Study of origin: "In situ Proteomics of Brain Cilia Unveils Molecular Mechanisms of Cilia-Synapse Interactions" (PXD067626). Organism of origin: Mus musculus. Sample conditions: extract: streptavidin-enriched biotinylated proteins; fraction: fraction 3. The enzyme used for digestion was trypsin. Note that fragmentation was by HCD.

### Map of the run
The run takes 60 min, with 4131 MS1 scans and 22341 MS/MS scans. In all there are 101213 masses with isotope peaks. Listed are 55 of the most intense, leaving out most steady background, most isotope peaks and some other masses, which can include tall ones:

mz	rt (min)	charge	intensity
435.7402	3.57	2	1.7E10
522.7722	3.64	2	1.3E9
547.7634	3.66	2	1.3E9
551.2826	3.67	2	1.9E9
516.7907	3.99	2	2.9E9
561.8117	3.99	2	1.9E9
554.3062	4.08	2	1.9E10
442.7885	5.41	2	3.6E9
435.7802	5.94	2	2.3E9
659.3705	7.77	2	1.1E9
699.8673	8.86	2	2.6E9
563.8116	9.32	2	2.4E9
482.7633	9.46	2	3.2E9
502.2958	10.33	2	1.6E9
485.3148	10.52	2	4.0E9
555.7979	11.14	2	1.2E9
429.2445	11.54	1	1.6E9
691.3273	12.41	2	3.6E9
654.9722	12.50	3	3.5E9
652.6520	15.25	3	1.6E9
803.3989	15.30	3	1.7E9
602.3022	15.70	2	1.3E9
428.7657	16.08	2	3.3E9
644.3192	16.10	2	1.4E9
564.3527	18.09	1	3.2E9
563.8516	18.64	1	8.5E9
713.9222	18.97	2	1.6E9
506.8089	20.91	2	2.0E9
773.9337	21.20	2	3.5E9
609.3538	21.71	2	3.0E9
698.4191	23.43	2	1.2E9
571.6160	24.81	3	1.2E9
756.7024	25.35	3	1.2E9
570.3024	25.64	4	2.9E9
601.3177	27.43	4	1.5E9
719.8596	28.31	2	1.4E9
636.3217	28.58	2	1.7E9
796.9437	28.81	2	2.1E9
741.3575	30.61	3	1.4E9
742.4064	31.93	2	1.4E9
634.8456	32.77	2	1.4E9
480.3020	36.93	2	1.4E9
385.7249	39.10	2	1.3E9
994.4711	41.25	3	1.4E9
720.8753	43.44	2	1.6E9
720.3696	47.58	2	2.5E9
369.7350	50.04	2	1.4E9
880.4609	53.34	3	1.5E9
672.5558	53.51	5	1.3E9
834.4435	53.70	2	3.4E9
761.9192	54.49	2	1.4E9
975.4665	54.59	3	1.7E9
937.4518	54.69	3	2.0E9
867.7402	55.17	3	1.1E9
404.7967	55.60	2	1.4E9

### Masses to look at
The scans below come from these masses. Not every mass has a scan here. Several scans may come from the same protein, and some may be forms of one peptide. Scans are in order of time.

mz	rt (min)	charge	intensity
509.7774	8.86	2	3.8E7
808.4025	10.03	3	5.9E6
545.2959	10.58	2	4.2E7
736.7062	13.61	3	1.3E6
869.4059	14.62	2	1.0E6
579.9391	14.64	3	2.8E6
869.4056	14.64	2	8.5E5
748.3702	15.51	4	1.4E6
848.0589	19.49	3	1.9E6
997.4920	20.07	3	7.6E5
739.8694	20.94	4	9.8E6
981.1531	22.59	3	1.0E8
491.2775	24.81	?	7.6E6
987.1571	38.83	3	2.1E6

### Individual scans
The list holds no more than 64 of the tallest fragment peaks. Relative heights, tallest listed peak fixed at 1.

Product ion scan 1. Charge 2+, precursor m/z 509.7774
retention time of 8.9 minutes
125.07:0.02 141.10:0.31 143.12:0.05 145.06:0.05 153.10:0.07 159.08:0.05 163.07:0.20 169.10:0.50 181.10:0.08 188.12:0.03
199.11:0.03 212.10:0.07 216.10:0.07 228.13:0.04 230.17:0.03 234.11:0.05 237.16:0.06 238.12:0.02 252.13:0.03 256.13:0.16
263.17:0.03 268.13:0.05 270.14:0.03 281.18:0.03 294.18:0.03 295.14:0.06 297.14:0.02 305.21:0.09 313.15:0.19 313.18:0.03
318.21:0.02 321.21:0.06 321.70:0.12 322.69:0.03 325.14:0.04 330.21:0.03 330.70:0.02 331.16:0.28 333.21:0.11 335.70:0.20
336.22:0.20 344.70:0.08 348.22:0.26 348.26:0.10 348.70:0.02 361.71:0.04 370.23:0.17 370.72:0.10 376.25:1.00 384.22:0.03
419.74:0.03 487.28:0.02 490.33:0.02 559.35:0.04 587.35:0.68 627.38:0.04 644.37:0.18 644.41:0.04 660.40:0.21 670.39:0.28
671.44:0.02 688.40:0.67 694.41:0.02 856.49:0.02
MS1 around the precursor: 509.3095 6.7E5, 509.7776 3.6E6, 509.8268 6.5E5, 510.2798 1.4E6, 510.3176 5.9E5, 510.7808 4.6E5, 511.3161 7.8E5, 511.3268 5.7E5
What it could be:
1. [TMTpro]-APNTPASG [0.98]
From: Protease 1 (P15636, Achromobacter lyticus), a common contaminant
Fragment ions: b1 at 376.25, b3 at 587.35, b4 at 688.40, int. PA at 169.10, int. PA-CO at 141.10, b4-H2O at 670.39, y4 at 331.16, a4 at 660.40, y2 at 163.07, y4-H2O at 313.15, int. PAS at 256.13, a1 at 348.26, intact tag at 305.21, int. TP-H2O at 181.10, y3-H2O at 216.10, int. PN at 212.10, int. AS at 159.08, y3 at 234.11, y2-H2O at 145.06, a3 at 559.35, int. TPA-H2O at 252.13, int. TP at 199.11, int. TPA at 270.14, int. PAS-H2O at 238.12, b6 at 856.49

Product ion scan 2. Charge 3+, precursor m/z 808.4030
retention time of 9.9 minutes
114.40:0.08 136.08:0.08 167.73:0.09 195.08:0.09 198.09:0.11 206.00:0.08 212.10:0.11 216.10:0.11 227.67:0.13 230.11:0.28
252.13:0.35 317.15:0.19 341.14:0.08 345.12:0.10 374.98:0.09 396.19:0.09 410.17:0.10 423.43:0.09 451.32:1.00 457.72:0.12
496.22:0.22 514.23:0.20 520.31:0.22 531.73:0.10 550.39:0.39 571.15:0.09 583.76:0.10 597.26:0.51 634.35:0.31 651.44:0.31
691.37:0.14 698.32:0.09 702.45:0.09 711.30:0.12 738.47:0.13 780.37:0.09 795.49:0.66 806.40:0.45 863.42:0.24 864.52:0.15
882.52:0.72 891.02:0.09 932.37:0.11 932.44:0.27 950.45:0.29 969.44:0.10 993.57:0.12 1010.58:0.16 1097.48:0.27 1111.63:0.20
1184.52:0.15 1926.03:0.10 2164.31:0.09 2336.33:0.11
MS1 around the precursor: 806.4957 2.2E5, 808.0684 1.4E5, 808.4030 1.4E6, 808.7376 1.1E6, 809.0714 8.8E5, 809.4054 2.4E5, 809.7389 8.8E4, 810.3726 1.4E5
What it could be:
1. [TMTpro]-SGANGDGSM[Oxidation]SQTQSGSTVK[TMTpro] [0.99]
From: Protease 1 (P15636, Achromobacter lyticus), a common contaminant
Fragment ions: y1 at 451.32, y6 at 882.52, y5 at 795.49, b6 at 806.40, y2 at 550.39, y3 at 651.44, b4 at 634.35, b8 at 950.45, int. QT at 230.11, b8-H2O at 932.44, b9 at 1097.48, b7 at 863.42, b3 at 520.31, y8 at 1111.63, int. SQT at 317.15, y7 at 1010.58, b10 at 1184.52, y6-H2O at 864.52, b5 at 691.37, y4 at 738.47, int. SQ-H2O at 198.09, int. QT-H2O at 212.10, int. SQ at 216.10

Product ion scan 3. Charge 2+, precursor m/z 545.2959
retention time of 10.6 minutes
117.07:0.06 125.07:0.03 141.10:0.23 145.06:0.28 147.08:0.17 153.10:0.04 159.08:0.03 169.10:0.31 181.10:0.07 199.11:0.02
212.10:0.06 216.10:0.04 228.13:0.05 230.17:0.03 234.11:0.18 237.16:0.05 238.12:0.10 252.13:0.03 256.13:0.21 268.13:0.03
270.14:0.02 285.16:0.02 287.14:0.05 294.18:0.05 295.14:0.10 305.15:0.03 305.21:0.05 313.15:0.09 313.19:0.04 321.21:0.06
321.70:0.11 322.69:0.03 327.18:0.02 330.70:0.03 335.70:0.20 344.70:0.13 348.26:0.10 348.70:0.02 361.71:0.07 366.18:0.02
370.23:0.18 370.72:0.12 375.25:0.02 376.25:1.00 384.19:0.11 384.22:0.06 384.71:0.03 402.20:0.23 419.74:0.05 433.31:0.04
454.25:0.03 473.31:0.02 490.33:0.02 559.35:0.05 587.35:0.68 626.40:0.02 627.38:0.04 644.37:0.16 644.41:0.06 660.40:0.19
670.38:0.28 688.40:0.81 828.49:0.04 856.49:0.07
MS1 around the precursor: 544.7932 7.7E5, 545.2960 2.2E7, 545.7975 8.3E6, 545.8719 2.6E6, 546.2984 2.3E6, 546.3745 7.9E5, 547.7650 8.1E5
Relative to scan 1, this peptide measures about 71.04 Da heavier. Shared peaks include that scan's b1, b3, b4 and b6. Moved by the same mass: that scan's y2 to 234.11 (y3 here), y3 to 305.15 (y4 here), y4 to 402.20 (y5 here).
What it could be:
1. [TMTpro]-APNTPASGA [0.99]
From: Protease 1 (P15636, Achromobacter lyticus), a common contaminant
Fragment ions: b1 at 376.25, b4 at 688.40, b3 at 587.35, int. PA at 169.10, int. SG at 145.06, b4-H2O at 670.38, y5 at 402.20, int. PA-CO at 141.10, int. PAS at 256.13, a4 at 660.40, y3 at 234.11, y2 at 147.08, y5-H2O at 384.19, int. PAS-H2O at 238.12, int. PNT-H2O at 295.14, a1 at 348.26, int. PNT at 313.15, int. TP-H2O at 181.10, b6 at 856.49, int. PN at 212.10, int. SG-CO at 117.07, a3 at 559.35, intact tag at 305.21, y4-H2O at 287.14, y3-H2O at 216.10, a6 at 828.49, y4 at 305.15, int. AS at 159.08, int. TPA-H2O at 252.13, int. TP at 199.11, b2 at 473.31, int. TPA at 270.14

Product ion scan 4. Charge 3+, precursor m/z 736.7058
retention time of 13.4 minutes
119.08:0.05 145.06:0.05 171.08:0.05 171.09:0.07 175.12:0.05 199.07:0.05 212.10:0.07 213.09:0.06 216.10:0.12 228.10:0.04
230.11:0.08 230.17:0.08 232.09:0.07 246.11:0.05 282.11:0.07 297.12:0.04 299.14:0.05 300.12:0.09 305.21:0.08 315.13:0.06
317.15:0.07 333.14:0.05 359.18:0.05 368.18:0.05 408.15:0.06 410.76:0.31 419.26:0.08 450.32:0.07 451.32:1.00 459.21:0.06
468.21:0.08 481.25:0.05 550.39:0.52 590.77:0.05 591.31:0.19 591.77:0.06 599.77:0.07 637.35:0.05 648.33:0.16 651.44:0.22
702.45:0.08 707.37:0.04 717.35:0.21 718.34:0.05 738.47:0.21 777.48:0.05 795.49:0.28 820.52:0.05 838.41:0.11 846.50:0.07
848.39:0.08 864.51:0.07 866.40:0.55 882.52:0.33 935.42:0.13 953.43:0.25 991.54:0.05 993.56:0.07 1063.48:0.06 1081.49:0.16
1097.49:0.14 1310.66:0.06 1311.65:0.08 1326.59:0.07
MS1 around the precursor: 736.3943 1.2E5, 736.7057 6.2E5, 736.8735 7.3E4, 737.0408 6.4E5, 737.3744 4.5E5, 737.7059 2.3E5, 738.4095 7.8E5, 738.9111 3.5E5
Relative to scan 2, the neutral mass is about 215.09 Da lighter. Shared peaks include scan 2's y1, y2, y3, y4, y5 and y6. Shifted by that mass: scan 2's b4 to 419.26 (b1 here), b6 to 591.31 (b3 here), b7 to 648.33 (b4 here).
What it could be:
1. [TMTpro]-NGDGSM[Oxidation]SQTQSGSTVK[TMTpro] [0.99]
From: Protease 1 (P15636, Achromobacter lyticus), a common contaminant
Fragment ions: y1 at 451.32, y2 at 550.39, y6 at 882.52, y5 at 795.49, y3 at 651.44, b5-H2O at 717.35, y4 at 738.47, b3 at 591.31, b4 at 648.33, b8 at 1097.49, int. SQ at 216.10, b1 at 419.26, int. QT at 230.11, intact tag at 305.21, int. QT-H2O at 212.10, int. SGS at 232.09, y7-NH3 at 993.56, int. SQT at 317.15, y6-H2O at 864.51, b10 at 1326.59, int. SQT-H2O at 299.14, y5-H2O at 777.48, int. GS at 145.06, int. GST at 246.11, int. SGST at 333.14, int. GST-H2O at 228.10

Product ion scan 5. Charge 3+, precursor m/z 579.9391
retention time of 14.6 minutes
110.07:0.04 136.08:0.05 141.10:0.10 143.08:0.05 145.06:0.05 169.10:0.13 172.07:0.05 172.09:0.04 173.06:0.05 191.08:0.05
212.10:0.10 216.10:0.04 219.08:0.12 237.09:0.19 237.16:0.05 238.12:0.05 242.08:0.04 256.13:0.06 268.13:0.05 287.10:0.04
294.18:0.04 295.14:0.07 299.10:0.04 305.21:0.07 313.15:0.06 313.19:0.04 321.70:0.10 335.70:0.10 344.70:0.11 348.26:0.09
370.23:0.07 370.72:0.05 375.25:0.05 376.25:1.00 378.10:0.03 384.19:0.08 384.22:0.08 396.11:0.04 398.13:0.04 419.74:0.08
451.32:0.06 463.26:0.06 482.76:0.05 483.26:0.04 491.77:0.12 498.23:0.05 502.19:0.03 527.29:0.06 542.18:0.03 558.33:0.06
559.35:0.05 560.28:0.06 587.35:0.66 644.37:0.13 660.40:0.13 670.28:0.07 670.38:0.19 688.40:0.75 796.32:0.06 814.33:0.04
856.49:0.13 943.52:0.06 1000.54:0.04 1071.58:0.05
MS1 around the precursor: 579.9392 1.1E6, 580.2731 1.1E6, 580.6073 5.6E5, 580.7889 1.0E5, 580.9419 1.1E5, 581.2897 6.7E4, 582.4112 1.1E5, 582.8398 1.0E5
Compared with scan 3, this peptide measures about 648.22 Da heavier. The peaks in common include scan 3's b1, b3, b4 and b6.
What it could be:
1. [TMTpro]-APNTPASGANGDGSMS [0.99]
From: Protease 1 (P15636, Achromobacter lyticus), a common contaminant
Fragment ions: b1 at 376.25, b4 at 688.40, b3 at 587.35, y2 at 237.09, b4-H2O at 670.38, b6 at 856.49, a4 at 660.40, int. PA at 169.10, y2-H2O at 219.08, int. PA-CO at 141.10, int. PN at 212.10, a1 at 348.26, int. NTPA at 384.19, int. PNT-H2O at 295.14, intact tag at 305.21, int. PAS at 256.13, int. PNT at 313.15, b7 at 943.52, int. SG at 145.06, int. PASGAN at 498.23, int. GD at 173.06, a3 at 559.35, b9 at 1071.58, int. PAS-H2O at 238.12, int. NG at 172.07, int. NGD at 287.10, int. NT at 216.10, b8 at 1000.54

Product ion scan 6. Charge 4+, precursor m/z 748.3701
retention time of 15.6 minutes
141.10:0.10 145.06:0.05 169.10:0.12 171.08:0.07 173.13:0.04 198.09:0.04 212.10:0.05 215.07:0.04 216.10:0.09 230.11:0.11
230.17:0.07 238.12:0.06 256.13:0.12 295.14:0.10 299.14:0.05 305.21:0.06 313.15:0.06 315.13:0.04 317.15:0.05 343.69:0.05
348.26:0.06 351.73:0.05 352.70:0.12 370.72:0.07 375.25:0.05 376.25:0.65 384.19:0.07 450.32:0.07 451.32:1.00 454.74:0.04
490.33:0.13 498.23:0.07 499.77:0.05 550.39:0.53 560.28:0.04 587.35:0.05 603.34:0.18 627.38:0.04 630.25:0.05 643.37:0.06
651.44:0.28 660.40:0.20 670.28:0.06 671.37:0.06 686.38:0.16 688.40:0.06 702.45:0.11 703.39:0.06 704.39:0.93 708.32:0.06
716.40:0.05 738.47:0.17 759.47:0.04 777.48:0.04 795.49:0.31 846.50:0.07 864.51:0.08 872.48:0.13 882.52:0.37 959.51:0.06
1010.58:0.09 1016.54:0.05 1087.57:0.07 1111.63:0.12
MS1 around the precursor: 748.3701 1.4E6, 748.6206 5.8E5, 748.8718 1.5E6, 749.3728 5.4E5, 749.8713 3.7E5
Compared with scan 2, this peptide measures about 567.26 Da heavier. The peaks in common include scan 2's y1, y2, y3, y4, y5, y6, y7 and y8. Moved by the same mass: that scan's b3 to 1087.57 (b9 here).
What it could be:
1. [TMTpro]-AP[Oxidation]NTPASGANGDGSM[Oxidation]SQTQSGSTVK[TMTpro] [0.70]
2. anything else [0.30]
From: Protease 1 (P15636, Achromobacter lyticus), a common contaminant, if the peptide is right
Fragment ions: y1 at 451.32, b4 at 704.39, b1 at 376.25, y2 at 550.39, y6 at 882.52, y5 at 795.49, y3 at 651.44, b3 at 603.34, y4 at 738.47, b4-H2O at 686.38, b6 at 872.48, int. PAS at 256.13, int. PA at 169.10, y8 at 1111.63, int. QT at 230.11, int. PA-CO at 141.10, int. NTP-H2O at 295.14, y7 at 1010.58, int. NT at 216.10, y6-H2O at 864.51, int. PASGAN at 498.23, int. NTPA at 384.19, b9 at 1087.57, b7 at 959.51, a1 at 348.26, int. PAS-H2O at 238.12, int. NTP at 313.15, intact tag at 305.21, int. QT-H2O at 212.10, int. SQT at 317.15, int. SG at 145.06, int. SQT-H2O at 299.14, b8 at 1016.54, int. NT-H2O at 198.09, y5-H2O at 777.48

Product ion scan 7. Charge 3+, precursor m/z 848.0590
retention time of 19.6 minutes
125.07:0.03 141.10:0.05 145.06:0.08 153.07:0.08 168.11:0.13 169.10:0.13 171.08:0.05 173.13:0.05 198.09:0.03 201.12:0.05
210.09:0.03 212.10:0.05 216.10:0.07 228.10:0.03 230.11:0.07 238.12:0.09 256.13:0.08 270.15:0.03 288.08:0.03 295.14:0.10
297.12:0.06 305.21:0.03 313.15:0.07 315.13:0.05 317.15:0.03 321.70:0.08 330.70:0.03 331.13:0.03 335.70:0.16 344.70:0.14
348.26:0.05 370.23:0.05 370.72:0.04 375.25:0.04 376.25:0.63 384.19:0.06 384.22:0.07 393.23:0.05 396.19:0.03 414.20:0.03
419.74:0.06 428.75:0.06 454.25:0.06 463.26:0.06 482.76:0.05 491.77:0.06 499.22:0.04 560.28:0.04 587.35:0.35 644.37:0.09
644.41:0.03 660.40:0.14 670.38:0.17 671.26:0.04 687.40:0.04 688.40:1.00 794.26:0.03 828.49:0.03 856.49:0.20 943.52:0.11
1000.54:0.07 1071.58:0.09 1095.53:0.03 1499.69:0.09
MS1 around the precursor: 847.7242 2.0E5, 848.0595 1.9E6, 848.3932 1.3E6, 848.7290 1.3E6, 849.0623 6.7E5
Against scan 5, the neutral mass is about 804.36 Da heavier. The peaks in common include that scan's b1, b3, b4, b6, b7, b8 and b9.
What it could be:
1. [TMTpro]-APNTPASGANGDGSM[Oxidation]SQTQSGSTV [0.90]
From: Protease 1 (P15636, Achromobacter lyticus), a common contaminant
Fragment ions: b4 at 688.40, b1 at 376.25, b3 at 587.35, b6 at 856.49, b4-H2O at 670.38, a4 at 660.40, int. PA at 169.10, b7 at 943.52, int. PNT-H2O at 295.14, b9 at 1071.58, int. PAS-H2O at 238.12, int. PAS at 256.13, int. SG at 145.06, int. QT at 230.11, b8 at 1000.54, int. PNT at 313.15, int. NT at 216.10, int. NTPA at 384.19, int. PA-CO at 141.10, int. PN at 212.10, a1 at 348.26, y2-H2O at 201.12, int. SQT at 317.15, int. TPA at 270.15, int. NT-H2O at 198.09, a6 at 828.49, intact tag at 305.21

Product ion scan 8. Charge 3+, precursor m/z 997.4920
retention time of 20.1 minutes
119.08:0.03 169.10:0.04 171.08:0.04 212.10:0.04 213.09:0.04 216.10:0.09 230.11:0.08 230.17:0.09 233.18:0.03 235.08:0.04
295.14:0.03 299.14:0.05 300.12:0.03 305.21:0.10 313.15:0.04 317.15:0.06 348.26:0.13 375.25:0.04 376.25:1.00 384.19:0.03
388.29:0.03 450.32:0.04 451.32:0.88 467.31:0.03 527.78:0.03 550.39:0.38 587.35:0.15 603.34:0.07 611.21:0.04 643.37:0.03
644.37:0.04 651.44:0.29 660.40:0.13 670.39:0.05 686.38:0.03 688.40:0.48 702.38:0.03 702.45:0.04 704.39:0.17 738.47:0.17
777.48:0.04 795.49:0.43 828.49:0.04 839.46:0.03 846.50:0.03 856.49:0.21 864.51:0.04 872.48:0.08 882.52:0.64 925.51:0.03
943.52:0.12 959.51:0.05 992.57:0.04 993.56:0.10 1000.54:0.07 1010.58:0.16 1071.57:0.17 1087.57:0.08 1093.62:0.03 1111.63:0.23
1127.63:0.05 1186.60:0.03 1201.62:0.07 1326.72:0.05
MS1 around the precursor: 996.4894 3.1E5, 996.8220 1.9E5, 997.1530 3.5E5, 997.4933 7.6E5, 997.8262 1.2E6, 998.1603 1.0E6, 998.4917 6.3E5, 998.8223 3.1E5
What it could be: no reliable match

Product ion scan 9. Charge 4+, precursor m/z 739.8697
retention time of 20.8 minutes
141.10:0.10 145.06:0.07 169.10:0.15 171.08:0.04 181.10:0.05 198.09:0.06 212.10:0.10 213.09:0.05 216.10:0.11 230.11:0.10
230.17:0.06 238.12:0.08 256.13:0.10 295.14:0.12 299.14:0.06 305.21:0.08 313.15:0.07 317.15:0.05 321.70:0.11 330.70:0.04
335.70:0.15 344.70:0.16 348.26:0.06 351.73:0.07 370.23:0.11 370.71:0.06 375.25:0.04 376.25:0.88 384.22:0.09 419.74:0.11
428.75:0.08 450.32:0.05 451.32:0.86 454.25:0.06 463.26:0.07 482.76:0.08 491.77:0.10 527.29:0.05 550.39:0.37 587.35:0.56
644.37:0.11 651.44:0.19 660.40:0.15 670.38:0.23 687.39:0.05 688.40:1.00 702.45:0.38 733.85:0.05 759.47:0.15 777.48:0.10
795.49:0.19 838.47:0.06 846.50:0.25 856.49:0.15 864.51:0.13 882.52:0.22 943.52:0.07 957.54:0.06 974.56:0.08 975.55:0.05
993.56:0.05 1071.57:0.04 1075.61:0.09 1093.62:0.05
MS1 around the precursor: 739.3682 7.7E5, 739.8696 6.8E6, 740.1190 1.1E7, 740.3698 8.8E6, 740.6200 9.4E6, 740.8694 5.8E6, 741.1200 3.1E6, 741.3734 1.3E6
What it could be: none found

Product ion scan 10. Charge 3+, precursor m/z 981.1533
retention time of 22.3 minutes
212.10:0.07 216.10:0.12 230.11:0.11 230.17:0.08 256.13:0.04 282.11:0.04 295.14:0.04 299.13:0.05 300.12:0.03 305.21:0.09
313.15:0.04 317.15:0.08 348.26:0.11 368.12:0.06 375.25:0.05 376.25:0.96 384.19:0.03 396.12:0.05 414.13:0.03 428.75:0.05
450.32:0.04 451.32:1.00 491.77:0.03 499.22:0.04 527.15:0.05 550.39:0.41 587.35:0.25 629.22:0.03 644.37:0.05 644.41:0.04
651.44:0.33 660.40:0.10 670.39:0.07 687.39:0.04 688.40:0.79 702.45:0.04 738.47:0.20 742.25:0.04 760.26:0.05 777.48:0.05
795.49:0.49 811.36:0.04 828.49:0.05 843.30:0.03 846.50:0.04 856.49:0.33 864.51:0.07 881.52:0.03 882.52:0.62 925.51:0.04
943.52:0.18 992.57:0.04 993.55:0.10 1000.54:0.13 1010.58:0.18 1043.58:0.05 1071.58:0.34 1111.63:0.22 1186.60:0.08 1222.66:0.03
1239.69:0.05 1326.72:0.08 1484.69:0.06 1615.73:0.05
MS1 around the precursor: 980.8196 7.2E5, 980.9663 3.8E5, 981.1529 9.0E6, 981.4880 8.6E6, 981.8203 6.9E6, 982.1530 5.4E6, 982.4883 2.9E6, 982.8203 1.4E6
Against scan 5, this peptide measures about 1203.64 Da heavier. Recurring here: scan 5's b1, b3, b4, b6, b7, b8 and b9.
What it could be:
1. [TMTpro]-APNTPASGAN[Ammonia-loss]GDGSMSQTQSGSTVK[TMTpro] [0.70]
2. anything else [0.30]
From: Protease 1 (P15636, Achromobacter lyticus), a common contaminant, if the peptide is right
Fragment ions: y1 at 451.32, b1 at 376.25, b4 at 688.40, y6 at 882.52, y5 at 795.49, y2 at 550.39, b9 at 1071.58, b6 at 856.49, y3 at 651.44, b3 at 587.35, y8 at 1111.63, y4 at 738.47, b7 at 943.52, y7 at 1010.58, b8 at 1000.54, int. NT at 216.10, int. QT at 230.11, a1 at 348.26, a4 at 660.40, y7-NH3 at 993.55, intact tag at 305.21, y10 at 1326.72, int. SQT at 317.15, y6-H2O at 864.51, b4-H2O at 670.39, int. PN at 212.10, b14 at 1484.69, y5-H2O at 777.48, b15 at 1615.73, a9 at 1043.58, a6 at 828.49, y9 at 1239.69, int. SQT-H2O at 299.13, int. PNT at 313.15, y7-H2O at 992.57, int. PAS at 256.13, int. PNT-H2O at 295.14, b7-H2O at 925.51, int. NTPA at 384.19, y9-NH3 at 1222.66

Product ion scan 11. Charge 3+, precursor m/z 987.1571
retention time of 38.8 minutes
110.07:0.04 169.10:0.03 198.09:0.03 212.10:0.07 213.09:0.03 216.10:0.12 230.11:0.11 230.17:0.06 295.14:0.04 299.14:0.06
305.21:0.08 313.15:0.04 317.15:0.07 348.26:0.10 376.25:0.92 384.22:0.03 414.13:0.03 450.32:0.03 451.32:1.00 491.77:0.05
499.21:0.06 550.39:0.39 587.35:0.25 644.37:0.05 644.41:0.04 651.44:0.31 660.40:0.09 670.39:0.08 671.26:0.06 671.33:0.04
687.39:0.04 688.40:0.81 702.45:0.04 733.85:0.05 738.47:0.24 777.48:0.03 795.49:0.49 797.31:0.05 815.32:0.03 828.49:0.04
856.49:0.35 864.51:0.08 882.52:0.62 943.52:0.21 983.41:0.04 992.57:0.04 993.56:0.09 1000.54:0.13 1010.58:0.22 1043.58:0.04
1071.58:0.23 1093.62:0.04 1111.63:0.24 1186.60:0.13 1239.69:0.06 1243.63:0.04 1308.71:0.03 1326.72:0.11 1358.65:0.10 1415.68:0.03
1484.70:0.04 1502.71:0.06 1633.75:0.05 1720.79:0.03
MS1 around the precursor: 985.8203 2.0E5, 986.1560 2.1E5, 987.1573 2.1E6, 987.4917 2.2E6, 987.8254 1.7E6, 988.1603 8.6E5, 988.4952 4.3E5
Against scan 5, this peptide measures about 1221.65 Da heavier. The peaks in common include scan 5's b1, b3, b4, b6, b7, b8 and b9.
What it could be:
1. [TMTpro]-APNTPASGAN[Deamidated]GDGSMSQTQSGSTVK[TMTpro] [0.99]
From: Protease 1 (P15636, Achromobacter lyticus), a common contaminant
Fragment ions: y1 at 451.32, b1 at 376.25, b4 at 688.40, y6 at 882.52, y5 at 795.49, y2 at 550.39, b6 at 856.49, y3 at 651.44, b3 at 587.35, y8 at 1111.63, y4 at 738.47, b9 at 1071.58, y7 at 1010.58, b7 at 943.52, b8 at 1000.54, b10 at 1186.60, int. NT at 216.10, y10 at 1326.72, int. QT at 230.11, a1 at 348.26, b12 at 1358.65, a4 at 660.40, y7-NH3 at 993.56, b4-H2O at 670.39, intact tag at 305.21, y6-H2O at 864.51, int. PN at 212.10, int. SQT at 317.15, b14 at 1502.71, int. SQT-H2O at 299.14, y9 at 1239.69, int. PASGAN[Deamidated] at 499.21, b15 at 1633.75, int. PNT-H2O at 295.14, b14-H2O at 1484.70, b11 at 1243.63, a6 at 828.49, y7-H2O at 992.57, int. PNT at 313.15, y8-H2O at 1093.62, a9 at 1043.58, b13 at 1415.68, y10-H2O at 1308.71, int. NT-H2O at 198.09, y5-H2O at 777.48, b16 at 1720.79, int. PA at 169.10

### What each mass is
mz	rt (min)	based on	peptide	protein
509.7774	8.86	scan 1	[TMTpro]-APNTPASG	Protease 1 (P15636) of Achromobacter lyticus, a contaminant
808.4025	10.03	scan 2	[TMTpro]-SGANGDGSM[Oxidation]SQTQSGSTVK[TMTpro]	Protease 1 (P15636) of Achromobacter lyticus, a contaminant
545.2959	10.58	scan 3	[TMTpro]-APNTPASGA	Protease 1 (P15636) of Achromobacter lyticus, a contaminant
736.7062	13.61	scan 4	[TMTpro]-NGDGSM[Oxidation]SQTQSGSTVK[TMTpro]	Protease 1 (P15636) of Achromobacter lyticus, a contaminant
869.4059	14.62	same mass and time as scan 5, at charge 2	[TMTpro]-APNTPASGANGDGSMS	Protease 1 (P15636) of Achromobacter lyticus, a contaminant
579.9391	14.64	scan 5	[TMTpro]-APNTPASGANGDGSMS	Protease 1 (P15636) of Achromobacter lyticus, a contaminant
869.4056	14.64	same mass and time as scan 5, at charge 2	[TMTpro]-APNTPASGANGDGSMS	Protease 1 (P15636) of Achromobacter lyticus, a contaminant
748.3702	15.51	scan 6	[TMTpro]-AP[Oxidation]NTPASGANGDGSM[Oxidation]SQTQSGSTVK[TMTpro] (uncertain)	Protease 1 (P15636) of Achromobacter lyticus, a contaminant, if the peptide is right
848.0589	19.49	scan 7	[TMTpro]-APNTPASGANGDGSM[Oxidation]SQTQSGSTV	Protease 1 (P15636) of Achromobacter lyticus, a contaminant
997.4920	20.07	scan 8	no label	-
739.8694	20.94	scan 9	no label	-
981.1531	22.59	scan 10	[TMTpro]-APNTPASGAN[Ammonia-loss]GDGSMSQTQSGSTVK[TMTpro] (uncertain)	Protease 1 (P15636) of Achromobacter lyticus, a contaminant, if the peptide is right
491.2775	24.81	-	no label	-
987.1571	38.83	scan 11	[TMTpro]-APNTPASGAN[Deamidated]GDGSMSQTQSGSTVK[TMTpro]	Protease 1 (P15636) of Achromobacter lyticus, a contaminant

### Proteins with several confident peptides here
- Scans 1, 2, 3, 4, 5, 7 and 11: 7 peptides of Protease 1 (P15636, Achromobacter lyticus), a common contaminant. These scans cover residues 287-311 of its 653 residues. Scans 6 and 10 may belong here too.